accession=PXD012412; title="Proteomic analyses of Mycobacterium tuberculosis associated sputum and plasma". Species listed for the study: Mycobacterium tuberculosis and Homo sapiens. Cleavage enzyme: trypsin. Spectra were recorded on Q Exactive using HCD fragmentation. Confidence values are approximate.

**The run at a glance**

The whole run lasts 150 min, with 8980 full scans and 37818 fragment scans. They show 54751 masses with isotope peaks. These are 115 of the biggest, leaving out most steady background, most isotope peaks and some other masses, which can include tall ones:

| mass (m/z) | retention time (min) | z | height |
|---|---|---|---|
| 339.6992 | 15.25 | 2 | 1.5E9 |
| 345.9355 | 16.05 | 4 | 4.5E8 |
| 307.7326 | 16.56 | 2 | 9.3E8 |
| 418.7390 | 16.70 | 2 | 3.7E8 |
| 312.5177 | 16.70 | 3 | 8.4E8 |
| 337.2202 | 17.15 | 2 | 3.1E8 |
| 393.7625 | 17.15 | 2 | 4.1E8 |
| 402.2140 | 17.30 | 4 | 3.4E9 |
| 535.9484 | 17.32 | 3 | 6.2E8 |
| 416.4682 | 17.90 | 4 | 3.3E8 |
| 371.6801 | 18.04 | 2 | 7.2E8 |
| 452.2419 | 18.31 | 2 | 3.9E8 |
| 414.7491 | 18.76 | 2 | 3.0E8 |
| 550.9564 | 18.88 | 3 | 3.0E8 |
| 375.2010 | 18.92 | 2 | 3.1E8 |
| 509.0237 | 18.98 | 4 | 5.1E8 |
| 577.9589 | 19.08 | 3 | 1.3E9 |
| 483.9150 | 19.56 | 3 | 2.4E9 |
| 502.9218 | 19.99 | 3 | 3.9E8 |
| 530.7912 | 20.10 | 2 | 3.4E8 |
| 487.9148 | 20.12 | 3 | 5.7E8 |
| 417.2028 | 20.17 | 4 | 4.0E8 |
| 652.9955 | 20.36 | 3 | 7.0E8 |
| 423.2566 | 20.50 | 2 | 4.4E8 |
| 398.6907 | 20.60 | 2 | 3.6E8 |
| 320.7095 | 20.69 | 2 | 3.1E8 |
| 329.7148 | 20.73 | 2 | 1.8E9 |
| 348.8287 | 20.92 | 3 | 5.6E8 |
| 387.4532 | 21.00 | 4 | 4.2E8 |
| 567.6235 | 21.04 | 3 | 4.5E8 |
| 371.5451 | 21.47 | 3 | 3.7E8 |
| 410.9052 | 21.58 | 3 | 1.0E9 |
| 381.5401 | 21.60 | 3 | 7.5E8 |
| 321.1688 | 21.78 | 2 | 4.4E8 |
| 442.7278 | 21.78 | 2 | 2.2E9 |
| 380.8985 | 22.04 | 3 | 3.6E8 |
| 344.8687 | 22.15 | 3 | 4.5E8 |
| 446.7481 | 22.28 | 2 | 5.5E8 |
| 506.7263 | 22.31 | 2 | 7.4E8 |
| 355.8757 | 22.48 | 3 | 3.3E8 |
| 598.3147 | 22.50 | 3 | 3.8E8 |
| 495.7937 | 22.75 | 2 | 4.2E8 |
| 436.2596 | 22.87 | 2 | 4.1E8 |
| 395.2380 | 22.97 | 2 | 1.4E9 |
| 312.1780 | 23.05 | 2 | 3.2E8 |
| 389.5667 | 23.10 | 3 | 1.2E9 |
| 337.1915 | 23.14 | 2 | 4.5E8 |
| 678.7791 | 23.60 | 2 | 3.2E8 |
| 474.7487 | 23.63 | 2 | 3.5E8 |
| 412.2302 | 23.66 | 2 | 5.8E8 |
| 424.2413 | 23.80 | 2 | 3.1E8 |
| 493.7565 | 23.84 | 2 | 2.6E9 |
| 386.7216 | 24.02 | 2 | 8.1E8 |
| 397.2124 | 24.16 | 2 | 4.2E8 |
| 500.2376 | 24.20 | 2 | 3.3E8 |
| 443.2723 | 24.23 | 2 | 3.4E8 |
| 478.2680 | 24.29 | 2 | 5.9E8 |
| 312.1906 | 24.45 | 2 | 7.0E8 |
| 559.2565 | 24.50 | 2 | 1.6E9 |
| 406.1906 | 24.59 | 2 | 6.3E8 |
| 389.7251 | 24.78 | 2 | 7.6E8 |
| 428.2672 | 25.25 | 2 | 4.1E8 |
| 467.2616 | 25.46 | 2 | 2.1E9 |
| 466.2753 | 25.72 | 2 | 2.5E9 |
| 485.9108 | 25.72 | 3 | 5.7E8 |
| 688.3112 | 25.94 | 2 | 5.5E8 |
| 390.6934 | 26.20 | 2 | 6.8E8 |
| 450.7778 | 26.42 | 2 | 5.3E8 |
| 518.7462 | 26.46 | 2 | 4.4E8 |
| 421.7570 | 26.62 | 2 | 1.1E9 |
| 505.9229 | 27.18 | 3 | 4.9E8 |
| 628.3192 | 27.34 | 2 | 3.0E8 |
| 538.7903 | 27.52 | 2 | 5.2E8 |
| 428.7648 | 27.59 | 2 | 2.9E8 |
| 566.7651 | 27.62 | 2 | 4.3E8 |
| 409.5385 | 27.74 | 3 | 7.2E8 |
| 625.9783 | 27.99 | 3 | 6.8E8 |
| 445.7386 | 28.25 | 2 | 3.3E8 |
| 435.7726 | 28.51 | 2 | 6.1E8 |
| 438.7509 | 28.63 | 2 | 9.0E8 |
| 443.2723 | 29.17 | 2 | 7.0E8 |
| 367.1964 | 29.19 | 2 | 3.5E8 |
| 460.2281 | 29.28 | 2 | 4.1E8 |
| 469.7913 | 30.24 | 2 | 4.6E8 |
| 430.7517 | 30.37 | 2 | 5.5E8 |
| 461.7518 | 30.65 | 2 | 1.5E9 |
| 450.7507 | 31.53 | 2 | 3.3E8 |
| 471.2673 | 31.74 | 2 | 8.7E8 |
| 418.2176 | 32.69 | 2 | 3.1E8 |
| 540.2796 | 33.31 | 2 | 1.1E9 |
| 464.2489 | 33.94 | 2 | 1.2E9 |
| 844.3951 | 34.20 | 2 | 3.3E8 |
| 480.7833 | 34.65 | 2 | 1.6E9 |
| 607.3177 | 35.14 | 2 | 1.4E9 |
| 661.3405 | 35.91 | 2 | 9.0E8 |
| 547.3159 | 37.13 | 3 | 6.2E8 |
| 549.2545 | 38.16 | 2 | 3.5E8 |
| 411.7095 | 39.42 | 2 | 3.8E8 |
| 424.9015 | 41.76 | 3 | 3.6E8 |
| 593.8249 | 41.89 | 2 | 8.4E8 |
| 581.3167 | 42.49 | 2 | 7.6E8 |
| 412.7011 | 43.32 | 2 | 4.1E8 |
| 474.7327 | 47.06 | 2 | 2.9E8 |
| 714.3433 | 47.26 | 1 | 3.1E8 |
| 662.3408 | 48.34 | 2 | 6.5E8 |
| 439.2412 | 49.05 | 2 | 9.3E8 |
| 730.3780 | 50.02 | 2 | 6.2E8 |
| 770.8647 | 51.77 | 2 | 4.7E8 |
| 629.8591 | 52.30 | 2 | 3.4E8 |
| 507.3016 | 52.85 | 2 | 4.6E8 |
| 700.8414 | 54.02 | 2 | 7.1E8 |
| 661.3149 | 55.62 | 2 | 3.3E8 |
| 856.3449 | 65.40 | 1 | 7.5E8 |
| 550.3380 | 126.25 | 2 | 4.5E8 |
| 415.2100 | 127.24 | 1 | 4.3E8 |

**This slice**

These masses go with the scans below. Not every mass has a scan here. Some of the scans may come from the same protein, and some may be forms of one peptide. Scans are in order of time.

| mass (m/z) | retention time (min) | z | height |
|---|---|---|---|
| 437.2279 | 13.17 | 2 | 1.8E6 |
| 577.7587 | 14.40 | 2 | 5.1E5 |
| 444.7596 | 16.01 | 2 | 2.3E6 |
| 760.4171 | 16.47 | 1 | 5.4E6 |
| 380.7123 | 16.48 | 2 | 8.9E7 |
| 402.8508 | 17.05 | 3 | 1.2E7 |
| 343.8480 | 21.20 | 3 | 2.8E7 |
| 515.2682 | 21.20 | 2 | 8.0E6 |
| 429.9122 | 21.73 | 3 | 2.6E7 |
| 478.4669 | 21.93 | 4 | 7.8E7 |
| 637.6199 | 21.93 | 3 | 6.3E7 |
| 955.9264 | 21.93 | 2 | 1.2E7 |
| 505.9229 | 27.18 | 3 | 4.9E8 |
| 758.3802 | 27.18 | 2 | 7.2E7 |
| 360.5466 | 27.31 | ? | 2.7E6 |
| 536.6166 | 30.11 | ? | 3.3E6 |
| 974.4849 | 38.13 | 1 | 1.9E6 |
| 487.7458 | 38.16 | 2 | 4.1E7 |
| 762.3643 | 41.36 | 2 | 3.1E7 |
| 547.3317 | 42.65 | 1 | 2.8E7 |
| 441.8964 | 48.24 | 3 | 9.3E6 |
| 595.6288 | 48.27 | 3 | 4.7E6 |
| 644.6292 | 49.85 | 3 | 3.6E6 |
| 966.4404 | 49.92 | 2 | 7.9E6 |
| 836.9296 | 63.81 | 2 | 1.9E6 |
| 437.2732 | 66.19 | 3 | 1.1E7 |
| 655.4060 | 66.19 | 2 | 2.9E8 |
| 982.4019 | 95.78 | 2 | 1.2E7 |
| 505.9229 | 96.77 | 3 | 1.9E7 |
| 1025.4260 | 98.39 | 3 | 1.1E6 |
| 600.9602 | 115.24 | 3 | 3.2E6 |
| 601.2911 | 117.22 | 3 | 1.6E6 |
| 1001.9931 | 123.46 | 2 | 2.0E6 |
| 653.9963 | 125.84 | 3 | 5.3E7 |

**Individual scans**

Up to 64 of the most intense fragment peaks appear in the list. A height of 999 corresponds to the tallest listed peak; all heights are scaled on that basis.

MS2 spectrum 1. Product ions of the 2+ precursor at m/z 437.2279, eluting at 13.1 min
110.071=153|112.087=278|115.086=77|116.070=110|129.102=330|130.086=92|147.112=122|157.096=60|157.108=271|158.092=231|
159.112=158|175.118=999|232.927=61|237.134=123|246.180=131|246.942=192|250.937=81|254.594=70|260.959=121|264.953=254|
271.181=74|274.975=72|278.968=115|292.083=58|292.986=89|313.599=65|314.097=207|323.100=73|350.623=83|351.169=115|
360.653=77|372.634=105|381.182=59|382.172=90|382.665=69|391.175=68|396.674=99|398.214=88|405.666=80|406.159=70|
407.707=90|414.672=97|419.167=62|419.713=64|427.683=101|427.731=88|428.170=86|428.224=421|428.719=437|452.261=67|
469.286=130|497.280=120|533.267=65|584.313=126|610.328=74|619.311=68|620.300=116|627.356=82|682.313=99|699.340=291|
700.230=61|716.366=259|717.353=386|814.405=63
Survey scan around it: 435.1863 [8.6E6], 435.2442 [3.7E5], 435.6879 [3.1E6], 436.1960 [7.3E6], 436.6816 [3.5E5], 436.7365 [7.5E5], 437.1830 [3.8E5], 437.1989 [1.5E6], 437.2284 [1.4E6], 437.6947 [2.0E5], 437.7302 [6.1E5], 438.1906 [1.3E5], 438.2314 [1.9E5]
Assignment: RPSGVSN[Deamidated]R
Confidence: 99%
Source protein: Immunoglobulin lambda variable 2-14 (IGLV2-14, P01704) (or a close relative)
Assignments: immonium R-NH3 = 112.087, y1-H2O = 157.108, y1-NH3 = 158.092, y1 = 175.118, b2-NH3 = 237.134, b4 = 398.214, precursor-H2O^2+ = 428.224, precursor-NH3^2+ = 428.719, a5 = 469.286, b5 = 497.280, y5 = 533.267, b6 = 584.313, y6 = 620.300, b7-NH3 = 682.313, b7 = 699.340, y7 = 717.353

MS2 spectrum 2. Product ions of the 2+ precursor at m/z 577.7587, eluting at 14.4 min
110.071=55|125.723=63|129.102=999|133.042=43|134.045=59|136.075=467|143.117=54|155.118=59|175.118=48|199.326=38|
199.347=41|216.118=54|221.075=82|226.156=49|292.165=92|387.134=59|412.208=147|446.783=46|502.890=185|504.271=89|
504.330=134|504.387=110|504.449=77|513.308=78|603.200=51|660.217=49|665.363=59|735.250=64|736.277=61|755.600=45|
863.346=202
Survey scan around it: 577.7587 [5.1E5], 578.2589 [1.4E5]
Assignment: YKKPEC[Carbamidomethyl]QSD
Confidence: 98%
Source protein: Antileukoproteinase (SLPI, P03973)
Assignments: immonium C(cam) = 133.042, y1 = 134.045, immonium Y = 136.075, y2 = 221.075, b2 = 292.165, PEC[Carbamidomethyl] internal = 387.134, y6 = 735.250, y7 = 863.346

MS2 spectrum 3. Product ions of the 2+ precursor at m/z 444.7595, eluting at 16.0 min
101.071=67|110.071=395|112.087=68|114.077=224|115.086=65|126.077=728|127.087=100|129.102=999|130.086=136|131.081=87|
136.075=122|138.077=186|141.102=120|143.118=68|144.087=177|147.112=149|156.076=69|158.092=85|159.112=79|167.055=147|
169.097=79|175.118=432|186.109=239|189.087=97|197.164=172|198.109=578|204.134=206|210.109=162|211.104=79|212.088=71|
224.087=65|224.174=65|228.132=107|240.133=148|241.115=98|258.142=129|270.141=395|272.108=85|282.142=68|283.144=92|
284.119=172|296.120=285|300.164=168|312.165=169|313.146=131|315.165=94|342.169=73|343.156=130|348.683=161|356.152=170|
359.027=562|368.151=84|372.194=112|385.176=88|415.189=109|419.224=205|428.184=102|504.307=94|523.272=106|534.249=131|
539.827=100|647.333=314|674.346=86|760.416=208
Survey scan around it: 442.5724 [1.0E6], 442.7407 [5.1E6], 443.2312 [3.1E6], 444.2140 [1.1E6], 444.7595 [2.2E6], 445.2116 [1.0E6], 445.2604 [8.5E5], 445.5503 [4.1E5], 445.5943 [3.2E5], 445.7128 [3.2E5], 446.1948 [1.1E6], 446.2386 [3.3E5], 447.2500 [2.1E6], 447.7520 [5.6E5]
Assignment: KLLDSQGK
Confidence: 90%
Source protein: BPI fold-containing family B member 1 (BPIFB1, Q8TDL5)
Assignments: immonium Q = 101.071, y1-H2O = 129.102, y1-NH3 = 130.086, y1 = 147.112, y2 = 204.134, b2-H2O = 224.174, y3-NH3 = 315.165, y4 = 419.224, y5 = 534.249, y6 = 647.333, y7 = 760.416

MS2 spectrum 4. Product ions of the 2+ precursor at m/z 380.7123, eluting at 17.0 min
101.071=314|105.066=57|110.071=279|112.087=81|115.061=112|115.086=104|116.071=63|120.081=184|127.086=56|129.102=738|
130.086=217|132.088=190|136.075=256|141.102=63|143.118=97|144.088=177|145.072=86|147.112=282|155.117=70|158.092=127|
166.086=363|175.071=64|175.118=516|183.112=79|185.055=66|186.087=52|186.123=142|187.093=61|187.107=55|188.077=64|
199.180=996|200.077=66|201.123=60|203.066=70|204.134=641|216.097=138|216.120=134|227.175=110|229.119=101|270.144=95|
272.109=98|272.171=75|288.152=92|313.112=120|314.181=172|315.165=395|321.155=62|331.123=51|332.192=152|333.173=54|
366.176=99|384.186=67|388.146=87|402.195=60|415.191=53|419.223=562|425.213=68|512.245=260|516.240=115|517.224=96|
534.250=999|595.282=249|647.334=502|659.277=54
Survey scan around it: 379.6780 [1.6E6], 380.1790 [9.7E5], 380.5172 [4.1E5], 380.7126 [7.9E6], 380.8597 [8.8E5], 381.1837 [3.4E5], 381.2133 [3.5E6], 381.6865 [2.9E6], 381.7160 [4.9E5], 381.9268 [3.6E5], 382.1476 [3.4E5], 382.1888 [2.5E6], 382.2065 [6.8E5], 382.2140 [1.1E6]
Against scan 3, this peptide measures about 128.09 Da lighter. The peaks in common include scan 3's y1, y2, y4, y5 and y6.
Assignment: LLDSQGK
Confidence: 99%
Source protein: BPI fold-containing family B member 1 (BPIFB1, Q8TDL5) (or a close relative)
Assignments: immonium Q = 101.071, y1-H2O = 129.102, y1-NH3 = 130.086, y1 = 147.112, QG-CO internal = 158.092, DS-CO internal = 175.071, DS-H2O internal = 185.055, QG internal = 186.087, y2-H2O = 186.123, y2-NH3 = 187.107, a2 = 199.180, LD-CO internal = 201.123, DS internal = 203.066, y2 = 204.134, SQ internal = 216.097, b2 = 227.175, LD internal = 229.119, DSQ-H2O internal = 313.112, y3-H2O = 314.181, y3-NH3 = 315.165, DSQ internal = 331.123, y3 = 332.192, DSQG internal = 388.146, y4-NH3 = 402.195, y4 = 419.223, y5-H2O = 516.240, y5-NH3 = 517.224, y5 = 534.250, y6 = 647.334

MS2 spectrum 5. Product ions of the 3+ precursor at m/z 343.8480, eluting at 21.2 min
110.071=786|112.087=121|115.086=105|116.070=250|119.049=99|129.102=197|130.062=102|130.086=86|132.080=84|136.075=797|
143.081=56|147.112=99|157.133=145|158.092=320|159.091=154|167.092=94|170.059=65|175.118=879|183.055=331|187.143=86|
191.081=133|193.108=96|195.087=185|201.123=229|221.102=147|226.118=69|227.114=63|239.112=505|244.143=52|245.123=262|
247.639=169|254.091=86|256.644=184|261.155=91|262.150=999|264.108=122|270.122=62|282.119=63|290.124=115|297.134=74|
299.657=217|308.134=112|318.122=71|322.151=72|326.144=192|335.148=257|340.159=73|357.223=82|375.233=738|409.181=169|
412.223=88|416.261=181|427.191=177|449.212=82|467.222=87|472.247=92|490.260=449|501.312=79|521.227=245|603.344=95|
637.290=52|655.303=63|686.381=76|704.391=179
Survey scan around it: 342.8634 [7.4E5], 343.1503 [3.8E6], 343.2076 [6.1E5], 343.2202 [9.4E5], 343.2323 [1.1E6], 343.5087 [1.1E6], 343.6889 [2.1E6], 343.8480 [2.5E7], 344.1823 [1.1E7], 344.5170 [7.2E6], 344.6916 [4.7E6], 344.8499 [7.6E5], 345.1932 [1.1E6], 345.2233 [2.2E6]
Assignment: STHTLDLSR
Confidence: 99%
Source protein: Galectin-3-binding protein (LGALS3BP, Q08380)
Assignments: immonium H = 110.071, immonium R-NH3 = 112.087, y1-NH3 = 158.092, y1 = 175.118, LS internal = 201.123, TH-H2O internal = 221.102, TH internal = 239.112, y2-H2O = 244.143, y2-NH3 = 245.123, y2 = 262.150, b3-H2O = 308.134, THT-H2O internal = 322.151, b3 = 326.144, THT internal = 340.159, y3-H2O = 357.223, y3 = 375.233, b4-H2O = 409.181, y7-H2O^2+ = 412.223, b4 = 427.191, HTLD internal = 467.222, y4-H2O = 472.247, y4 = 490.260, y5 = 603.344, b6-H2O = 637.290, b6 = 655.303, y6-H2O = 686.381, y6 = 704.391

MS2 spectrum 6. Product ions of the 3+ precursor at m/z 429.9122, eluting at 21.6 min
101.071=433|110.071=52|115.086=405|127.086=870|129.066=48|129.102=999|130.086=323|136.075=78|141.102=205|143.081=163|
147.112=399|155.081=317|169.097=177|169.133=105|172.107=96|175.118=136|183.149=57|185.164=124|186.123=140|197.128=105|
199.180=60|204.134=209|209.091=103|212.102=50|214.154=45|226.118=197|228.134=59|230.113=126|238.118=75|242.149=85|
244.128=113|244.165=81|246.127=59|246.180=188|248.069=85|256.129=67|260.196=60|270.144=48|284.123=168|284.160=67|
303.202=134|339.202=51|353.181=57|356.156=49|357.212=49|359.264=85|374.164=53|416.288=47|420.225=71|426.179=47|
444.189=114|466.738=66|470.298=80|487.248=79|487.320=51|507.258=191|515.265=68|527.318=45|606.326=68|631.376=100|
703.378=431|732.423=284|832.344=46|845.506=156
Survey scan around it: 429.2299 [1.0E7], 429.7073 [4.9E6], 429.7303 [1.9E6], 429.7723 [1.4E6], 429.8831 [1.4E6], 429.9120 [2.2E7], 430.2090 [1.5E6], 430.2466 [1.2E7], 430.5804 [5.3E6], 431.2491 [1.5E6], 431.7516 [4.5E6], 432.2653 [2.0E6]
Assignment: [Carbamidomethyl]-AADKLGSTQIVK
Confidence: 40%
Competing matches: AADK[Carbamidomethyl]LGSTQIVK 15%; AAD[Carbamidomethyl]KLGSTQIVK 15%
Source protein: BPI fold-containing family B member 1 (BPIFB1, Q8TDL5), if the peptide is right
Assignments (best match): a1 = 101.071, b1 = 129.066, y1-H2O = 129.102, y1-NH3 = 130.086, y1 = 147.112, a2 = 172.107, y4^2+ = 244.165, y2 = 246.180, b5-NH3^2+ = 270.144, DKL internal = 357.212, y3 = 359.264, GSTQ internal = 374.164, y4-NH3 = 470.298, y4 = 487.320, y7 = 732.423, y8 = 845.506

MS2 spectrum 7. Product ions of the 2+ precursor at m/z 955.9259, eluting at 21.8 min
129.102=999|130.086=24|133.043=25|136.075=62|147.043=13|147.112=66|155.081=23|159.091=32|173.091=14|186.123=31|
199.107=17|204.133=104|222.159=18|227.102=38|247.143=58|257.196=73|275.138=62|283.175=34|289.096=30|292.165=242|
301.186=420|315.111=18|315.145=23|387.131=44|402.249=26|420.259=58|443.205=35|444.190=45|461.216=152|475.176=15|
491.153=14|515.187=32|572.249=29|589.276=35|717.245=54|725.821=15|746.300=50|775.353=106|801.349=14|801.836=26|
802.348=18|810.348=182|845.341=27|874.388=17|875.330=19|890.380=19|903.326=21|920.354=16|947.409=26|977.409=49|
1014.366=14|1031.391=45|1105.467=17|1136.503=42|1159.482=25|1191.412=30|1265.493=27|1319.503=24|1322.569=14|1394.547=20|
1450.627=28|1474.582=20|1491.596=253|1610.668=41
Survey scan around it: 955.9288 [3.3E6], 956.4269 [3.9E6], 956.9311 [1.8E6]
Compared with scan 2, the neutral mass is about 756.33 Da heavier. Recurring here: that scan's b2. Moved by the same mass: scan 2's y1 to 890.380 (y7 here), y2 to 977.409 (y8 here), y6 to 1491.596 (y12 here).
Assignment: YKKPEC[Carbamidomethyl]QSDWQC[Carbamidomethyl]PGK
Confidence: 99%
Source protein: Antileukoproteinase (SLPI, P03973)
Assignments: y1-H2O = 129.102, y1-NH3 = 130.086, immonium C(cam) = 133.043, immonium Y = 136.075, y1 = 147.112, PG internal = 155.081, immonium W = 159.091, y2-H2O = 186.123, PE-CO internal = 199.107, y2 = 204.133, PE internal = 227.102, KK internal = 257.196, b2-NH3 = 275.138, y3-H2O = 283.175, C[Carbamidomethyl]Q internal = 289.096, b2 = 292.165, y3 = 301.186, C[Carbamidomethyl]PG internal = 315.111, WQ internal = 315.145, PEC[Carbamidomethyl] internal = 387.131, b3-H2O = 402.249, b3 = 420.259, y4-H2O = 443.205, y4-NH3 = 444.190, y4 = 461.216, WQC[Carbamidomethyl] internal = 475.176, C[Carbamidomethyl]QSD internal = 491.153, PEC[Carbamidomethyl]Q internal = 515.187, y5-NH3 = 572.249, y5 = 589.276, PEC[Carbamidomethyl]QSD internal = 717.245, b11^2+ = 725.821, y12^2+ = 746.300, y6 = 775.353, y13-H2O^2+ = 801.349, y13-NH3^2+ = 801.836, y13^2+ = 810.348, y14^2+ = 874.388, y7 = 890.380, precursor-NH3^2+ = 947.409, y8 = 977.409, y9 = 1105.467, b9 = 1136.503, y10 = 1265.493, b10 = 1322.569, y11 = 1394.547, b11 = 1450.627, y12 = 1491.596, b12 = 1610.668

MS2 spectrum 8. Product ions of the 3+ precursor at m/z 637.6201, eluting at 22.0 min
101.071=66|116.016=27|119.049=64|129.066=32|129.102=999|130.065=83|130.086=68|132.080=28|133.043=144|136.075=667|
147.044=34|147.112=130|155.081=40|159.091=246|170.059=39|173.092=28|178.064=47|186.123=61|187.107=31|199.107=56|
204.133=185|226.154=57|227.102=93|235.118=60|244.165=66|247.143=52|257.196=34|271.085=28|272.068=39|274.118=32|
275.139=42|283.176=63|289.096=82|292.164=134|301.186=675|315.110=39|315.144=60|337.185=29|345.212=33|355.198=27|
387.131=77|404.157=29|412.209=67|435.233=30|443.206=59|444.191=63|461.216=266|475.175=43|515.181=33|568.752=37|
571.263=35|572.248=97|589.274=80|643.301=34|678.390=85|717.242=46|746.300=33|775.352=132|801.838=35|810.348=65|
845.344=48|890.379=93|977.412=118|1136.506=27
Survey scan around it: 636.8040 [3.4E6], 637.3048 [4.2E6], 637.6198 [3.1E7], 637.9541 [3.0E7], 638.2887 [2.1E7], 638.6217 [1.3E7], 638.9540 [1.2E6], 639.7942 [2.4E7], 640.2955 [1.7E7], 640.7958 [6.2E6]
The same neutral mass as scan 7, at another charge and at about the same time. The peaks in common include that scan's y3, y4, y5, y6, y7, y8, y12^2+ and y13^2+.
Assignment: YKKPEC[Carbamidomethyl]QSDWQC[Carbamidomethyl]PGK
Confidence: 99%
Source protein: Antileukoproteinase (SLPI, P03973)
Assignments: immonium Q = 101.071, y1-H2O = 129.102, y1-NH3 = 130.086, immonium C(cam) = 133.043, immonium Y = 136.075, y1 = 147.112, PG internal = 155.081, immonium W = 159.091, y2-H2O = 186.123, y2-NH3 = 187.107, PE-CO internal = 199.107, y2 = 204.133, KP internal = 226.154, PE internal = 227.102, KK internal = 257.196, b2-NH3 = 275.139, y3-H2O = 283.176, C[Carbamidomethyl]Q internal = 289.096, b2 = 292.164, y3 = 301.186, C[Carbamidomethyl]PG internal = 315.110, WQ internal = 315.144, KPE-H2O internal = 337.185, KPE internal = 355.198, PEC[Carbamidomethyl] internal = 387.131, y4-H2O = 443.206, y4-NH3 = 444.191, y4 = 461.216, WQC[Carbamidomethyl] internal = 475.175, b9^2+ = 568.752, y5-NH3 = 572.248, y5 = 589.274, y12^2+ = 746.300, y6 = 775.352, y13-NH3^2+ = 801.838, y13^2+ = 810.348, y7 = 890.379, y8 = 977.412, b9 = 1136.506

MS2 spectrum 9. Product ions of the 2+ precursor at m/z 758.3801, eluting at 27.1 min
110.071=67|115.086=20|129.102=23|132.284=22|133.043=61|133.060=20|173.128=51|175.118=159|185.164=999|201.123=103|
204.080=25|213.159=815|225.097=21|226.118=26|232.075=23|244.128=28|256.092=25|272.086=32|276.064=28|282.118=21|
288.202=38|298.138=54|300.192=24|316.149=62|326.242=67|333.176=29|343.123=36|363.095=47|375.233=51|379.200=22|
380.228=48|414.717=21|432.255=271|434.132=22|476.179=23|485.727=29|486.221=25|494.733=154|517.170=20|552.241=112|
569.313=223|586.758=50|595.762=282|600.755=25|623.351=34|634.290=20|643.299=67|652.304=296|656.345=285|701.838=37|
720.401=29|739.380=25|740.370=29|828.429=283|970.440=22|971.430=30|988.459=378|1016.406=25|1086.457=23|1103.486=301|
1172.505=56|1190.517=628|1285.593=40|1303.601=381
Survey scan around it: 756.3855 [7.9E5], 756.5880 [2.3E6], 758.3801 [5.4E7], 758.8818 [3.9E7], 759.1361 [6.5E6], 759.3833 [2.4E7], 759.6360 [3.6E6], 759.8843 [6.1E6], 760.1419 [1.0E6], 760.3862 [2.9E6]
Assignment: LVLSDC[Carbamidomethyl]ATSHGSLR
Confidence: 99%
Source protein: BPI fold-containing family B member 1 (BPIFB1, Q8TDL5)
Assignments: immonium H = 110.071, immonium C(cam) = 133.043, LS-CO internal = 173.128, y1 = 175.118, a2 = 185.164, LS internal = 201.123, C[Carbamidomethyl]A-CO internal = 204.080, b2 = 213.159, SH internal = 225.097, C[Carbamidomethyl]A internal = 232.075, DC[Carbamidomethyl] internal = 276.064, SHG internal = 282.118, y2 = 288.202, LSD-H2O internal = 298.138, VLS internal = 300.192, LSD internal = 316.149, b3 = 326.242, SDC[Carbamidomethyl] internal = 363.095, y3 = 375.233, y7^2+ = 379.200, y8^2+ = 414.717, y4 = 432.255, SDC[Carbamidomethyl]A internal = 434.132, LSDC[Carbamidomethyl] internal = 476.179, y9-H2O^2+ = 485.727, y9-NH3^2+ = 486.221, y9^2+ = 494.733, y10^2+ = 552.241, y5 = 569.313, y11-H2O^2+ = 586.758, y11^2+ = 595.762, y12-H2O^2+ = 643.299, y12^2+ = 652.304, y6 = 656.345, y13^2+ = 701.838, y7-H2O = 739.380, y7-NH3 = 740.370, y8 = 828.429, y9-H2O = 970.440, y9-NH3 = 971.430, y9 = 988.459, y10-NH3 = 1086.457, y10 = 1103.486, y11-H2O = 1172.505, y11 = 1190.517, y12-H2O = 1285.593, y12 = 1303.601

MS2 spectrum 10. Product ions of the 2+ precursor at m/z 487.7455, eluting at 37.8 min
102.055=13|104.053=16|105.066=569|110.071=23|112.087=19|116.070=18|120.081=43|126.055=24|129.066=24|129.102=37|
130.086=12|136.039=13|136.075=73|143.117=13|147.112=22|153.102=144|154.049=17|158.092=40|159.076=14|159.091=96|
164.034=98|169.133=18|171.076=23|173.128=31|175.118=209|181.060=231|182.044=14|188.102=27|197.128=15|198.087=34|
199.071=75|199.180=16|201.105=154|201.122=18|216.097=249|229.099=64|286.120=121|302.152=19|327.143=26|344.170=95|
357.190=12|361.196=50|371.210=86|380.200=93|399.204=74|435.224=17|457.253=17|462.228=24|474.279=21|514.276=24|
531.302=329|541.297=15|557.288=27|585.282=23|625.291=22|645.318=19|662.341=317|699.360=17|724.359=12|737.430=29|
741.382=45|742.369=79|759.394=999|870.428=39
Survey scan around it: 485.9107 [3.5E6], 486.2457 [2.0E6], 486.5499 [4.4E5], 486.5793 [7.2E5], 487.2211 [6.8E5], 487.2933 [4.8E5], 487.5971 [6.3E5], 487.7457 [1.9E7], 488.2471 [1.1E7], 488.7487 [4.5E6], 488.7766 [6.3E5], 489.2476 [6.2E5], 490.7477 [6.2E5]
Assignment: SQPMGLWR
Confidence: 99%
Source protein: Zinc-alpha-2-glycoprotein (AZGP1, P25311)
Assignments: immonium M = 104.053, immonium R-NH3 = 112.087, y1-NH3 = 158.092, immonium W = 159.091, y1 = 175.118, a2 = 188.102, b2-H2O = 198.087, b2-NH3 = 199.071, PM-CO internal = 201.105, b2 = 216.097, PM internal = 229.099, PMG internal = 286.120, MGL internal = 302.152, y2-NH3 = 344.170, GLW internal = 357.190, y2 = 361.196, y6^2+ = 380.200, PMGL internal = 399.204, y3-NH3 = 457.253, y3 = 474.279, y4-NH3 = 514.276, y4 = 531.302, PMGLW internal = 585.282, y5-NH3 = 645.318, y5 = 662.341, y6-NH3 = 742.369, y6 = 759.394, y7-NH3 = 870.428

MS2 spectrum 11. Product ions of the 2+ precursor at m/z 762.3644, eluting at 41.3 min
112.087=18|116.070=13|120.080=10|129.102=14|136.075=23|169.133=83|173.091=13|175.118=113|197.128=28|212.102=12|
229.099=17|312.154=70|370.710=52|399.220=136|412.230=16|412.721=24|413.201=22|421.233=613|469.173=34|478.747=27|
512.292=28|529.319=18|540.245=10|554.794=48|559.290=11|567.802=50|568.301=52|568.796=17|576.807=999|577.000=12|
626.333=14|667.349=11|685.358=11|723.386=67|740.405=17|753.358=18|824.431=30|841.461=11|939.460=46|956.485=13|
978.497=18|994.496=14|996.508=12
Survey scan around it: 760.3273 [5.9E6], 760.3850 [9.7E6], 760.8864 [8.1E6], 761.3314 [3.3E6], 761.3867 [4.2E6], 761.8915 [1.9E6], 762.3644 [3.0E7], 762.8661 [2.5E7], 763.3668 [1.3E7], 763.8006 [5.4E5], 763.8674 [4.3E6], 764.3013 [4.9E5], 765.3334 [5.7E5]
Assignment: C[Pyro-carbamidomethyl]LDPVDTPNPTRR
Confidence: 70%
Source protein: Antileukoproteinase (SLPI, P03973), if the peptide is right
Assignments: immonium R-NH3 = 112.087, PV-CO internal = 169.133, y1 = 175.118, PV internal = 197.128, PN internal = 212.102, a2 = 229.099, DPV internal = 312.154, y6^2+ = 370.710, y7-H2O^2+ = 412.230, y7-NH3^2+ = 412.721, PVDT internal = 413.201, y7^2+ = 421.233, b4 = 469.173, y8^2+ = 478.747, y4-NH3 = 512.292, y4 = 529.319, y10-H2O^2+ = 567.802, y10-H2O^2+ isotope = 568.301, y10^2+ = 576.807, y5-NH3 = 626.333, y6-NH3 = 723.386, y6 = 740.405, precursor-H2O^2+ = 753.358, y7-NH3 = 824.431, y7 = 841.461, y8-NH3 = 939.460, y8 = 956.485

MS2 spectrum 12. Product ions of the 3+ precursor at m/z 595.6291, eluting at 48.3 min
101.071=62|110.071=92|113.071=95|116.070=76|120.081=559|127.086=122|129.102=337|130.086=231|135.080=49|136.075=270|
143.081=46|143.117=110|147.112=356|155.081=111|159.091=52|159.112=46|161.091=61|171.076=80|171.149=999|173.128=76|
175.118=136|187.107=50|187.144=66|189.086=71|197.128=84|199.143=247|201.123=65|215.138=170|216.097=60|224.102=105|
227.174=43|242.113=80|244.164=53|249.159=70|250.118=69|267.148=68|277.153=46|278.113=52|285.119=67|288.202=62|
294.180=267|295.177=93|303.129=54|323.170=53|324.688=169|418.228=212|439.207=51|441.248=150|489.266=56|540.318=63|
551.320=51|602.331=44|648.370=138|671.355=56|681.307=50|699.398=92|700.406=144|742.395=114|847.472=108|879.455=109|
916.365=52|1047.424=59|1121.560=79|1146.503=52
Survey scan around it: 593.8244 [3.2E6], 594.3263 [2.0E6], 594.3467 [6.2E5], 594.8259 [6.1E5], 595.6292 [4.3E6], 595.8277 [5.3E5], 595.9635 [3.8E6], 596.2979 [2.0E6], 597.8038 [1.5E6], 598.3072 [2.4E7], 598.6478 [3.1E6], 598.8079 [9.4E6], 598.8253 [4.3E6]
Assignment: VVSTNYNQHAMVFFK
Confidence: 99%
Source protein: Neutrophil gelatinase-associated lipocalin (LCN2, P80188)
Assignments: immonium Q = 101.071, immonium H = 110.071, immonium F = 120.081, y1-H2O = 129.102, y1-NH3 = 130.086, immonium Y = 136.075, y1 = 147.112, VS-CO internal = 159.112, ST-CO internal = 161.091, ST-H2O internal = 171.076, a2 = 171.149, VS internal = 187.107, ST internal = 189.086, b2 = 199.143, TN internal = 216.097, NY-CO internal = 250.118, y2-NH3 = 277.153, NY internal = 278.113, STN-H2O internal = 285.119, y2 = 294.180, STN internal = 303.129, HAMV internal = 439.207, y3 = 441.248, y4 = 540.318, y5 = 671.355, y6 = 742.395, y7 = 879.455, y9 = 1121.560

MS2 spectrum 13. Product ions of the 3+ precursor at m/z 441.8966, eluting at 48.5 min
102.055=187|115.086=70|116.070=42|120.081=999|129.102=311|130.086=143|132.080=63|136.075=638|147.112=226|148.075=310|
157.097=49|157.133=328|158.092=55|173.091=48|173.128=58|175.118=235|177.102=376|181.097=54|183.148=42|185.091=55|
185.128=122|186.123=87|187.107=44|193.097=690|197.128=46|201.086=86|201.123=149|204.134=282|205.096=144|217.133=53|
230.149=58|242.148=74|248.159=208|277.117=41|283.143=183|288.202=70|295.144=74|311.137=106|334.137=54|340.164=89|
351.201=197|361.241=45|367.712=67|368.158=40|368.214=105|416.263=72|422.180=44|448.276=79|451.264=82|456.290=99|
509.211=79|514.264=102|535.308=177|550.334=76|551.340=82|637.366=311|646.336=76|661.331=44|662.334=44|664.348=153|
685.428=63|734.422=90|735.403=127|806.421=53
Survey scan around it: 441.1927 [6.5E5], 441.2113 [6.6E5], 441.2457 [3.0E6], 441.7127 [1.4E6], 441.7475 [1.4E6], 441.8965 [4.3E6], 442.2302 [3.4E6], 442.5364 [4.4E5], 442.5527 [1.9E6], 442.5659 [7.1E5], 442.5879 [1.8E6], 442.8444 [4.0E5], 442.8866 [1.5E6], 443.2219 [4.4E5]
Assignment: ALGFEAAESSLTK
Confidence: 99%
Source protein: BPI fold-containing family B member 1 (BPIFB1, Q8TDL5)
Assignments: immonium E = 102.055, y2-NH3^2+ = 116.070, immonium F = 120.081, y1-H2O = 129.102, y1-NH3 = 130.086, y1 = 147.112, a2 = 157.133, b2 = 185.128, y2-H2O = 230.149, b3 = 242.148, y2 = 248.159, GFE internal = 334.137, y3 = 361.241, y4 = 448.276, y5 = 535.308, y6-H2O = 646.336, y6 = 664.348, y8 = 806.421

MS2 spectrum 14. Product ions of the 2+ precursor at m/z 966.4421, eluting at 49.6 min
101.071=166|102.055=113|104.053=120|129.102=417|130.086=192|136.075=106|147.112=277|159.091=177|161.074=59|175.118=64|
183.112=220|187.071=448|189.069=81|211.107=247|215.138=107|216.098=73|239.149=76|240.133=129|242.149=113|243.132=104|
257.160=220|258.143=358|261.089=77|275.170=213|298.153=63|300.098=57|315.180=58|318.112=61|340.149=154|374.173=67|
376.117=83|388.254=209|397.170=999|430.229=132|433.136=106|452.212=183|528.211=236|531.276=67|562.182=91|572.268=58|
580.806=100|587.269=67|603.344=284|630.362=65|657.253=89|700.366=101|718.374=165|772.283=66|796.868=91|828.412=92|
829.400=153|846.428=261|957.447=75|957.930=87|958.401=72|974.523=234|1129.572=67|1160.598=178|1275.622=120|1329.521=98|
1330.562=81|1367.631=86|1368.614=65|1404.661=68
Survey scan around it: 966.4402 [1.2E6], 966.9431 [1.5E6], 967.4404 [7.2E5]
Assignment: [Gln->pyro-Glu]-QVEGMEDWKQDSQLQK
Confidence: 99%
Source protein: Zinc-alpha-2-glycoprotein (AZGP1, P25311)
Assignments: immonium Q = 101.071, immonium E = 102.055, immonium M = 104.053, y1-H2O = 129.102, y1-NH3 = 130.086, y1 = 147.112, immonium W = 159.091, GM-CO internal = 161.074, a2 = 183.112, EG internal = 187.071, GM internal = 189.069, b2 = 211.107, SQ internal = 216.098, QL internal = 242.149, y2-H2O = 257.160, y2-NH3 = 258.143, ME internal = 261.089, y2 = 275.170, EGM-H2O internal = 300.098, WK internal = 315.180, EGM internal = 318.112, b3 = 340.149, MED internal = 376.117, y3 = 388.254, b4 = 397.170, GMED internal = 433.136, b5 = 528.211, y9^2+ = 580.806, y5 = 603.344, b6 = 657.253, y6-H2O = 700.366, y6 = 718.374, b7 = 772.283, y13^2+ = 796.868, y7-H2O = 828.412, y7-NH3 = 829.400, y7 = 846.428, precursor-NH3^2+ = 957.930, y8 = 974.523, y9 = 1160.598, y10 = 1275.622, y11 = 1404.661

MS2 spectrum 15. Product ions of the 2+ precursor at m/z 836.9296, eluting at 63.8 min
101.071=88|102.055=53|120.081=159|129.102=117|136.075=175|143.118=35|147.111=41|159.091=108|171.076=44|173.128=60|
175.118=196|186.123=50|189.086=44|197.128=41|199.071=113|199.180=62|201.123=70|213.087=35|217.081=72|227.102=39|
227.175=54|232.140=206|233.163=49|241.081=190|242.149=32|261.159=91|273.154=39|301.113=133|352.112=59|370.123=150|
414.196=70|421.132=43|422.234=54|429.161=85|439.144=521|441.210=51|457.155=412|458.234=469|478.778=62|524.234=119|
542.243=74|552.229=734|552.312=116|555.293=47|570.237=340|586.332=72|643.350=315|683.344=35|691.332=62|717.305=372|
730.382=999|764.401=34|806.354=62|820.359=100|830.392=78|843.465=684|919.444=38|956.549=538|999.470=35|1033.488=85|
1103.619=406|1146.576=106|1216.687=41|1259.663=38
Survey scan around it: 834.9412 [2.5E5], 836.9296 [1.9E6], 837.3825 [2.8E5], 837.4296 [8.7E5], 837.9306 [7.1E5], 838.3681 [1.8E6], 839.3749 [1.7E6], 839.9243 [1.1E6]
Assignment: GDQLILNLN[Deamidated]NISSDR
Confidence: 50%
Source protein: BPI fold-containing family B member 1 (BPIFB1, Q8TDL5), if the peptide is right
Assignments: immonium Q = 101.071, y1 = 175.118, b3 = 301.113, b4 = 414.196, y6 = 691.332, y7 = 806.354, y8 = 919.444, y9 = 1033.488, y10 = 1146.576, y11 = 1259.663

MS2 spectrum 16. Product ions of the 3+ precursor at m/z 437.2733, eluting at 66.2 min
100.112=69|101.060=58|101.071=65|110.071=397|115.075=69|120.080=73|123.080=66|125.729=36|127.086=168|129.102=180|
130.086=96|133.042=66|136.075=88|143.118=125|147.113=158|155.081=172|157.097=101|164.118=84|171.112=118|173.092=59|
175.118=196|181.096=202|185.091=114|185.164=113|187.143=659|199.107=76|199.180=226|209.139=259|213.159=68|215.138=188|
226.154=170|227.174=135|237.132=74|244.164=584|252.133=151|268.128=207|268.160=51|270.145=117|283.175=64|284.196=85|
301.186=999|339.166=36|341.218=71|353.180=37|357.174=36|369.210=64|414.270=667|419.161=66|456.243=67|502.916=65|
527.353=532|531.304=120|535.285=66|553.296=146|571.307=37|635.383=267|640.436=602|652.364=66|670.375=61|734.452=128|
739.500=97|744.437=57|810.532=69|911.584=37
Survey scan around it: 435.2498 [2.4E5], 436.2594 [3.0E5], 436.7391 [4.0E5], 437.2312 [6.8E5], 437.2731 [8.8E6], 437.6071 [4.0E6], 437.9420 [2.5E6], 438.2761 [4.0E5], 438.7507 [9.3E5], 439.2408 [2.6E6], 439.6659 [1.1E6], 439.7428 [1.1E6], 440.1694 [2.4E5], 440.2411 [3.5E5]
Assignment: TLSPTAVLILGPK
Confidence: 99%
Source protein: BPI fold-containing family B member 1 (BPIFB1, Q8TDL5)
Assignments: GP-CO internal = 127.086, y1-H2O = 129.102, y1-NH3 = 130.086, AV-CO internal = 143.118, y1 = 147.113, GP internal = 155.081, SP-CO internal = 157.097, AV internal = 171.112, TA internal = 173.092, PT-H2O internal = 181.096, SP internal = 185.091, VL-CO internal = 185.164, a2 = 187.143, PT internal = 199.107, LI-CO internal = 199.180, VL internal = 213.159, b2 = 215.138, y2-H2O = 226.154, LI internal = 227.174, y2 = 244.164, PTA-H2O internal = 252.133, PTA internal = 270.145, y3-H2O = 283.175, AVL internal = 284.196, y3 = 301.186, SPTA internal = 357.174, PTAV internal = 369.210, y4 = 414.270, y5 = 527.353, b6-H2O = 553.296, b6 = 571.307, y6 = 640.436, b7-H2O = 652.364, b7 = 670.375, y7 = 739.500, y9 = 911.584

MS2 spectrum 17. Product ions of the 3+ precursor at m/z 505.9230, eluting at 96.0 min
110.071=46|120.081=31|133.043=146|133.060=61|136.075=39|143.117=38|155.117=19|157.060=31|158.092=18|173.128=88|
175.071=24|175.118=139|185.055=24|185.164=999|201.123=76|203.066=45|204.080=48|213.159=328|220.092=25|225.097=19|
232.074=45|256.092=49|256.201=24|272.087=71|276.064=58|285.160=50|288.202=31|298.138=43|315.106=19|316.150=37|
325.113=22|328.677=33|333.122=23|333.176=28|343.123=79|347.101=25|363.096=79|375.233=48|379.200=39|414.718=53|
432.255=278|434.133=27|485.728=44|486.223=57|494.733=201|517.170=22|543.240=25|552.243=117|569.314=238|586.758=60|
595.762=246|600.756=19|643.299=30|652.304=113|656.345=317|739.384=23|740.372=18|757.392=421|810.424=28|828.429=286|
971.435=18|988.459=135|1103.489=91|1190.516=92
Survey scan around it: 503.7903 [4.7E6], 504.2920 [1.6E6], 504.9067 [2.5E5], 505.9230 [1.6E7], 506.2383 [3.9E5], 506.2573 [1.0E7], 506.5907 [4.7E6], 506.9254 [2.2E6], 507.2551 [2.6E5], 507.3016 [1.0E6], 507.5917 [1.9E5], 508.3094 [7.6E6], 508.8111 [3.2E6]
The same neutral mass as scan 9, in a different charge state, but 69 min later. The peaks in common include that scan's y8^2+, y9, y9^2+, y10, y10^2+, y11, y11^2+ and y12^2+.
Assignment: LVLSDC[Carbamidomethyl]ATSHGSLR
Confidence: 99%
Source protein: BPI fold-containing family B member 1 (BPIFB1, Q8TDL5)
Assignments: immonium H = 110.071, immonium C(cam) = 133.043, y1-NH3 = 158.092, LS-CO internal = 173.128, SD-CO internal = 175.071, y1 = 175.118, SD-H2O internal = 185.055, a2 = 185.164, LS internal = 201.123, SD internal = 203.066, C[Carbamidomethyl]A-CO internal = 204.080, b2 = 213.159, SH internal = 225.097, C[Carbamidomethyl]A internal = 232.074, DC[Carbamidomethyl] internal = 276.064, y5^2+ = 285.160, y2 = 288.202, LSD-H2O internal = 298.138, LSD internal = 316.150, y6^2+ = 328.677, C[Carbamidomethyl]AT internal = 333.122, DC[Carbamidomethyl]A internal = 347.101, SDC[Carbamidomethyl] internal = 363.096, y3 = 375.233, y7^2+ = 379.200, y8^2+ = 414.718, y4 = 432.255, SDC[Carbamidomethyl]A internal = 434.133, y9-H2O^2+ = 485.728, y9-NH3^2+ = 486.223, y9^2+ = 494.733, y10-H2O^2+ = 543.240, y10^2+ = 552.243, y5 = 569.314, y11-H2O^2+ = 586.758, y11^2+ = 595.762, y12-H2O^2+ = 643.299, y12^2+ = 652.304, y6 = 656.345, y7-H2O = 739.384, y7-NH3 = 740.372, y7 = 757.392, y8-H2O = 810.424, y8 = 828.429, y9-NH3 = 971.435, y9 = 988.459, y10 = 1103.489, y11 = 1190.516

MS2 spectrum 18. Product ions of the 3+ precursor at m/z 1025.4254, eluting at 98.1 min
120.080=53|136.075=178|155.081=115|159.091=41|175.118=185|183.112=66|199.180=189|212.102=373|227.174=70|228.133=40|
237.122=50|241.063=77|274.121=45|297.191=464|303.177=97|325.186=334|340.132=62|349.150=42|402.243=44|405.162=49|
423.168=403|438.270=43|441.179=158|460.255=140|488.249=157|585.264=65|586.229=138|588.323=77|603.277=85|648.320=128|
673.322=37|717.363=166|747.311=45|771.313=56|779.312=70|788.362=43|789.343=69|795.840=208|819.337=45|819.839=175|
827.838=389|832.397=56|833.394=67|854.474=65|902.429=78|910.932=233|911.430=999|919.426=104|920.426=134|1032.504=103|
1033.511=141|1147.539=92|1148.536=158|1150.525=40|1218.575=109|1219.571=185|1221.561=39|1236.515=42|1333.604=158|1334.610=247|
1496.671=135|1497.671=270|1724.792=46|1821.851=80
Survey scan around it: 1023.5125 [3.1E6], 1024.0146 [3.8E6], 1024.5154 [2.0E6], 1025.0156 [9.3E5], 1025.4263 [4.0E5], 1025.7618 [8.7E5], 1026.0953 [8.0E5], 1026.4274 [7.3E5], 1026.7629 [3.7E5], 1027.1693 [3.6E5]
Assignment: C[Pyro-carbamidomethyl]PVTYGQC[Carbamidomethyl]LMLNPPNFC[Carbamidomethyl]EM[Oxidation]DGQC[Carbamidomethyl]KR
Confidence: 35%
Source protein: Antileukoproteinase (SLPI, P03973), if the peptide is right
Assignments: immonium F = 120.080, immonium Y = 136.075, y1 = 175.118, b2 = 241.063, LNP internal = 325.186, b3 = 340.132, YGQ internal = 349.150, C[Carbamidomethyl]LM internal = 405.162, b4-H2O = 423.168, b4 = 441.179, b5-H2O = 586.229, y5 = 648.320, y12-CH4SO^2+ = 747.311, b7-H2O = 771.313, y12^2+ = 779.312, y13-CH4SO^2+ = 795.840, y13^2+ = 827.838

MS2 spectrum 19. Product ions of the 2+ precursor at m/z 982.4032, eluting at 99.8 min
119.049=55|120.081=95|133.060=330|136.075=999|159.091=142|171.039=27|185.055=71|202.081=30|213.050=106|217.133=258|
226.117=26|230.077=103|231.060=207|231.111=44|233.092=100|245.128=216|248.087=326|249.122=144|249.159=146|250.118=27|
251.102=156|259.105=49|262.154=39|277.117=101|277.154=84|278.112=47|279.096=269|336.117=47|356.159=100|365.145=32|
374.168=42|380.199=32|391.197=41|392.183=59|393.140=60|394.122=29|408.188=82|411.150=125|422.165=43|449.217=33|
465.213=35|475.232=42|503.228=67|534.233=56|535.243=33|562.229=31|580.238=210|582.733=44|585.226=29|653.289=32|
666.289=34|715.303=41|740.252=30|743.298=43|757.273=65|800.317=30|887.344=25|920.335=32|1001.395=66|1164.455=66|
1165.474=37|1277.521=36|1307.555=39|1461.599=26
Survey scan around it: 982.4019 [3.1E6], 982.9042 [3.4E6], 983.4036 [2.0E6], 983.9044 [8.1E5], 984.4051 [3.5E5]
Assignment: EFPFYGDYGSNYLYDN
Confidence: 90%
Source protein: Histatin-1 (HTN1, P15515)
Assignments: immonium F = 120.081, y1 = 133.060, immonium Y = 136.075, SN internal = 202.081, FP-CO internal = 217.133, y2-H2O = 230.077, y2-NH3 = 231.060, FP internal = 245.128, y2 = 248.087, a2 = 249.122, YL-CO internal = 249.159, NY-CO internal = 250.118, DY-CO internal = 251.102, b2-H2O = 259.105, b2 = 277.117, YL internal = 277.154, NY internal = 278.112, DY internal = 279.096, YGD internal = 336.117, b3-H2O = 356.159, SNY internal = 365.145, b3 = 374.168, NYL internal = 391.197, LYD internal = 392.183, y3-H2O = 393.140, y3-NH3 = 394.122, PFY internal = 408.188, y3 = 411.150, YGSN internal = 422.165, PFYG internal = 465.213, b4-H2O = 503.228, PFYGD internal = 580.238, b5-H2O = 666.289, PFYGDY internal = 743.298, b8-H2O = 1001.395

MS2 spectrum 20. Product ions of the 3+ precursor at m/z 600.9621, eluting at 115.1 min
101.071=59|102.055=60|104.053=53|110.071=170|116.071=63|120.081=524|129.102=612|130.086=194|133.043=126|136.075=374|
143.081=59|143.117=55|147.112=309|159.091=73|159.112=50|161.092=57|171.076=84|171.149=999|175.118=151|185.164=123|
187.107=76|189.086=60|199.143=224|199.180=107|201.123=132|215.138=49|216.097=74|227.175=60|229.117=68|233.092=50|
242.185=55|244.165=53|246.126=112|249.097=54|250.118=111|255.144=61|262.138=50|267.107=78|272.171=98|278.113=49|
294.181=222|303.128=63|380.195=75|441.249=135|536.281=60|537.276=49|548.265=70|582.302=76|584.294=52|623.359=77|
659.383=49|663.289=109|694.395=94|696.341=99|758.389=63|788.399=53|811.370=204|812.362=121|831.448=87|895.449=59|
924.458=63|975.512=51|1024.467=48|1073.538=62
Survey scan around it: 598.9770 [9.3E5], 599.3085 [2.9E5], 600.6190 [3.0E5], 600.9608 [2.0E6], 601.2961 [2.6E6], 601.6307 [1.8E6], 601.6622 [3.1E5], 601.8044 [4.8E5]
Compared with scan 12, this peptide measures about 16.00 Da heavier. The peaks in common include that scan's b2, y1, y2 and y3. Shifted by that mass: that scan's y6 to 758.389, y7 to 895.449.
Assignment: VVSTNYNQHAM[Oxidation]VFFK
Confidence: 90%
Source protein: Neutrophil gelatinase-associated lipocalin (LCN2, P80188)
Assignments: immonium Q = 101.071, immonium M = 104.053, immonium H = 110.071, immonium F = 120.081, y1-H2O = 129.102, y1-NH3 = 130.086, immonium Y = 136.075, y1 = 147.112, VS-CO internal = 159.112, ST-CO internal = 161.092, ST-H2O internal = 171.076, a2 = 171.149, VS internal = 187.107, ST internal = 189.086, b2 = 199.143, TN internal = 216.097, NY-CO internal = 250.118, NY internal = 278.113, y2 = 294.181, STN internal = 303.128, y3 = 441.249, y5-CH4SO = 623.359, y6-CH4SO = 694.395, y6 = 758.389, y7-CH4SO = 831.448, y7 = 895.449

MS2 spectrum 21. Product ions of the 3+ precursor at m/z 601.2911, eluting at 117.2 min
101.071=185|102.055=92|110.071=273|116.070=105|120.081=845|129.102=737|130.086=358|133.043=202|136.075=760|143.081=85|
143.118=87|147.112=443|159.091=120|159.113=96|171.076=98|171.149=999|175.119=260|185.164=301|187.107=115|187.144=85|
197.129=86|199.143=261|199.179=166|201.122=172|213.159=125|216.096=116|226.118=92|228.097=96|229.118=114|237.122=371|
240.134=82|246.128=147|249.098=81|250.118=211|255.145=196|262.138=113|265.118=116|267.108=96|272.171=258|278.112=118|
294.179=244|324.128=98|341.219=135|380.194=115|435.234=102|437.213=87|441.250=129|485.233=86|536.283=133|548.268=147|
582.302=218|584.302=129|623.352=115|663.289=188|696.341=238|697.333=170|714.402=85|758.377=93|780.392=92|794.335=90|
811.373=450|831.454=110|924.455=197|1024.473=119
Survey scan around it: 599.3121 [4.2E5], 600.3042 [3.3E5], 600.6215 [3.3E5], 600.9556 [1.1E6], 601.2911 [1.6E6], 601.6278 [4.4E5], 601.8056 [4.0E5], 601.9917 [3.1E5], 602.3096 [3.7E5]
Assignment: VVSTN[Deamidated]YNQHAM[Oxidation]VFFK
Confidence: 15%
Competing matches: VVSTNYN[Deamidated]QHAM[Oxidation]VFFK 15%; VVSTNYNQ[Deamidated]HAM[Oxidation]VFFK 15%
Source protein: Neutrophil gelatinase-associated lipocalin (LCN2, P80188), if the peptide is right
Assignments (best match): immonium Q = 101.071, immonium H = 110.071, immonium F = 120.081, y1-H2O = 129.102, y1-NH3 = 130.086, immonium Y = 136.075, y1 = 147.112, a2 = 171.149, b2 = 199.143, y2 = 294.179, y3 = 441.250, y5-CH4SO = 623.352, y6 = 758.377, y7-CH4SO = 831.454

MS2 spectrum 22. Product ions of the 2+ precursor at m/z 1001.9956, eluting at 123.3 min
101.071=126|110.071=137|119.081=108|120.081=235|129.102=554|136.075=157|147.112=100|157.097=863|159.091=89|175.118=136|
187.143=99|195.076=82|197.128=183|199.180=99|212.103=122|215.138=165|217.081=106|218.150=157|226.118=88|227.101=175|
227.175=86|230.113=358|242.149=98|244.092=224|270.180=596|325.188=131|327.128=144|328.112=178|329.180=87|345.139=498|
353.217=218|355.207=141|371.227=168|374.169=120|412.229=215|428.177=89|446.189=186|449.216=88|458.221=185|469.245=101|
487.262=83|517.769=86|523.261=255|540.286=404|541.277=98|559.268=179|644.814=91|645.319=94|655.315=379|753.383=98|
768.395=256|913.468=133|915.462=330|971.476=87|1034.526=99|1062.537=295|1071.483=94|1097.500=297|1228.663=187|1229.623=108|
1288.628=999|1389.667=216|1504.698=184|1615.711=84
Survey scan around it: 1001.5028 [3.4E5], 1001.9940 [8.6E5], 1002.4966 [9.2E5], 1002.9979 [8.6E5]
Assignment: [Carbamyl]-ILTQDTPEFFIDQGHAK
Confidence: 90%
Source protein: BPI fold-containing family B member 1 (BPIFB1, Q8TDL5)
Assignments: immonium Q = 101.071, immonium H = 110.071, immonium F = 120.081, a1 = 129.102, y1 = 147.112, b1 = 157.097, LT-CO internal = 187.143, LT-H2O internal = 197.128, TQ-H2O internal = 212.103, LT internal = 215.138, DT internal = 217.081, y2 = 218.150, PE internal = 227.101, TQ internal = 230.113, QD internal = 244.092, b2 = 270.180, TQD-H2O internal = 327.128, TQD internal = 345.139, b3-H2O = 353.217, y3 = 355.207, b3 = 371.227, PEF internal = 374.169, y4 = 412.229, TQDT internal = 446.189, LTQD internal = 458.221, y5-NH3 = 523.261, y5 = 540.286, y11^2+ = 644.814, y11^2+ isotope = 645.319, y6 = 655.315, y7 = 768.395, y8 = 915.462, y9 = 1062.537, b9-NH3 = 1071.483, y11 = 1288.628, y12 = 1389.667, y13 = 1504.698

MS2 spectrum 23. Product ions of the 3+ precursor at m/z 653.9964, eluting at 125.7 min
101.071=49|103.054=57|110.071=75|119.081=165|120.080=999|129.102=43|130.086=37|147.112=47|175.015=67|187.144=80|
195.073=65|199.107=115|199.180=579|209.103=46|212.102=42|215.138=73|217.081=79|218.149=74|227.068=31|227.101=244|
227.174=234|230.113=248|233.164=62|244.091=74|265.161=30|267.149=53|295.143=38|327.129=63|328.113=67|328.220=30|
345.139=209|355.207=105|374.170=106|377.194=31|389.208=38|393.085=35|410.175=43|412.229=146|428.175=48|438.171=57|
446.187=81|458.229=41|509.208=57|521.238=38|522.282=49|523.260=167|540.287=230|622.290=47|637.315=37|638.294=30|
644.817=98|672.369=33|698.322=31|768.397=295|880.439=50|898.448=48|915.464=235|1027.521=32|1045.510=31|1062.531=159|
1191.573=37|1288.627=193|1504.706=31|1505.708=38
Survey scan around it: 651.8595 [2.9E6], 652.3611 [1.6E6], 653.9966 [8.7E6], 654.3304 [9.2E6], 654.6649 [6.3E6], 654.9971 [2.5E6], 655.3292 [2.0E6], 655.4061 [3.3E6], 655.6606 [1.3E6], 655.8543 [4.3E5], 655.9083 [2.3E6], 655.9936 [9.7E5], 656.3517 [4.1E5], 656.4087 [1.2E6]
Compared with scan 22, this peptide measures about 43.01 Da lighter. Recurring here: that scan's y4, y5, y7, y8, y9, y11, y11^2+ and y13. Moved by the same mass: that scan's b2 to 227.174, b3 to 328.220.
Assignment: ILTQDTPEFFIDQGHAK
Confidence: 99%
Source protein: BPI fold-containing family B member 1 (BPIFB1, Q8TDL5)
Assignments: immonium Q = 101.071, immonium H = 110.071, immonium F = 120.080, y1-H2O = 129.102, y1-NH3 = 130.086, y1 = 147.112, LT-CO internal = 187.144, TP internal = 199.107, a2 = 199.180, HA internal = 209.103, TQ-H2O internal = 212.102, LT internal = 215.138, DT internal = 217.081, y2 = 218.149, PE internal = 227.101, b2 = 227.174, TQ internal = 230.113, QD internal = 244.091, FF-CO internal = 267.149, FF internal = 295.143, TQD-H2O internal = 327.129, b3 = 328.220, TQD internal = 345.139, y3 = 355.207, PEF internal = 374.170, y4 = 412.229, DQGH internal = 438.171, TQDT internal = 446.187, PEFF internal = 521.238, y5-NH3 = 523.260, y5 = 540.287, y11^2+ = 644.817, y7 = 768.397, b8-H2O = 880.439, b8 = 898.448, y8 = 915.464, b9 = 1045.510, y9 = 1062.531, y10 = 1191.573, y11 = 1288.627, y13 = 1504.706, y13 isotope = 1505.708

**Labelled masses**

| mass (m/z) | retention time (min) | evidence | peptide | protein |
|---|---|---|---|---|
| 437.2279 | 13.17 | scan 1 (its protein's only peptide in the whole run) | RPSGVSN[Deamidated]R | IGLV2-14 (or a close relative) (rests on one peptide) |
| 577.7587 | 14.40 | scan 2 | YKKPEC[Carbamidomethyl]QSD | SLPI |
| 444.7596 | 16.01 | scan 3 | KLLDSQGK | BPIFB1 |
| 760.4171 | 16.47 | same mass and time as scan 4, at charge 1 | LLDSQGK | BPIFB1 (or a close relative) |
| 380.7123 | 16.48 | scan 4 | LLDSQGK | BPIFB1 (or a close relative) |
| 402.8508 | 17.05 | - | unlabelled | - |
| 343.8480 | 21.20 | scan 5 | STHTLDLSR | LGALS3BP |
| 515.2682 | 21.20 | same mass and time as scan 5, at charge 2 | STHTLDLSR | LGALS3BP |
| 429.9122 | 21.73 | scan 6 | [Carbamidomethyl]-AADKLGSTQIVK (only a guess) | BPIFB1, if the peptide is right |
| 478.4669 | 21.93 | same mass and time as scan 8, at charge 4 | YKKPEC[Carbamidomethyl]QSDWQC[Carbamidomethyl]PGK | SLPI |
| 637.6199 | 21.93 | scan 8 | YKKPEC[Carbamidomethyl]QSDWQC[Carbamidomethyl]PGK | SLPI |
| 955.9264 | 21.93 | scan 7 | YKKPEC[Carbamidomethyl]QSDWQC[Carbamidomethyl]PGK | SLPI |
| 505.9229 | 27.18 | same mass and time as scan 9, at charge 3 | LVLSDC[Carbamidomethyl]ATSHGSLR | BPIFB1 |
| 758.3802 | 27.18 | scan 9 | LVLSDC[Carbamidomethyl]ATSHGSLR | BPIFB1 |
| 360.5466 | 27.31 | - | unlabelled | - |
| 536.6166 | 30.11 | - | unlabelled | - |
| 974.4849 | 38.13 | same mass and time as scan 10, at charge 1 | SQPMGLWR | AZGP1 |
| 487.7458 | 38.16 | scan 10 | SQPMGLWR | AZGP1 |
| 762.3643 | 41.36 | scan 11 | C[Pyro-carbamidomethyl]LDPVDTPNPTRR (uncertain) | SLPI, if the peptide is right |
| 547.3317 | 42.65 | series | probably an ethoxylated polymer, in a series 44.026 Da apart in neutral mass | - |
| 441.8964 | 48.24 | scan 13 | ALGFEAAESSLTK | BPIFB1 |
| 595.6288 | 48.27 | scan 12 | VVSTNYNQHAMVFFK | LCN2 |
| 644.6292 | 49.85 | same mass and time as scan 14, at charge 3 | [Gln->pyro-Glu]-QVEGMEDWKQDSQLQK | AZGP1 |
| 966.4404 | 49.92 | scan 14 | [Gln->pyro-Glu]-QVEGMEDWKQDSQLQK | AZGP1 |
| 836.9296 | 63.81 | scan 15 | GDQLILNLN[Deamidated]NISSDR (uncertain) | BPIFB1, if the peptide is right |
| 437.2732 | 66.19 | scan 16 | TLSPTAVLILGPK | BPIFB1 |
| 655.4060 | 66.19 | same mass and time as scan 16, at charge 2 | TLSPTAVLILGPK | BPIFB1 |
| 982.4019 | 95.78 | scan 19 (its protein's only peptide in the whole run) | EFPFYGDYGSNYLYDN | HTN1 (rests on one peptide) |
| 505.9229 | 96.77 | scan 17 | LVLSDC[Carbamidomethyl]ATSHGSLR | BPIFB1 |
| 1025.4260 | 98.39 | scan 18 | C[Pyro-carbamidomethyl]PVTYGQC[Carbamidomethyl]LMLNPPNFC[Carbamidomethyl]EM[Oxidation]DGQC[Carbamidomethyl]KR (only a guess) | SLPI, if the peptide is right |
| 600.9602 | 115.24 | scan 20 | VVSTNYNQHAM[Oxidation]VFFK | LCN2 |
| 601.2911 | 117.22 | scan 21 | VVSTN[Deamidated]YNQHAM[Oxidation]VFFK (only a guess) | LCN2, if the peptide is right |
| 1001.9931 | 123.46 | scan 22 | [Carbamyl]-ILTQDTPEFFIDQGHAK | BPIFB1 |
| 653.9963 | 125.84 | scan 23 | ILTQDTPEFFIDQGHAK | BPIFB1 |

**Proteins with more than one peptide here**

- Scans 2, 7 and 8: 2 peptides of Antileukoproteinase (SLPI, P03973). These scans cover residues 46-60 of its 132 residues. Scans 11 and 18 may belong here too.
- Scans 3, 4, 9, 13, 16, 17, 22 and 23: 6 peptides of BPI fold-containing family B member 1 (BPIFB1, Q8TDL5). These scans cover residues 22-34, 153-166, 251-258, 340-356 and 453-465 of its 484 residues. 1 of the peptides could also come from a close relative. Scans 6 and 15 may belong here too.
- Scans 10 and 14: 2 peptides of Zinc-alpha-2-glycoprotein (AZGP1, P25311). These scans cover residues 68-91 of its 298 residues.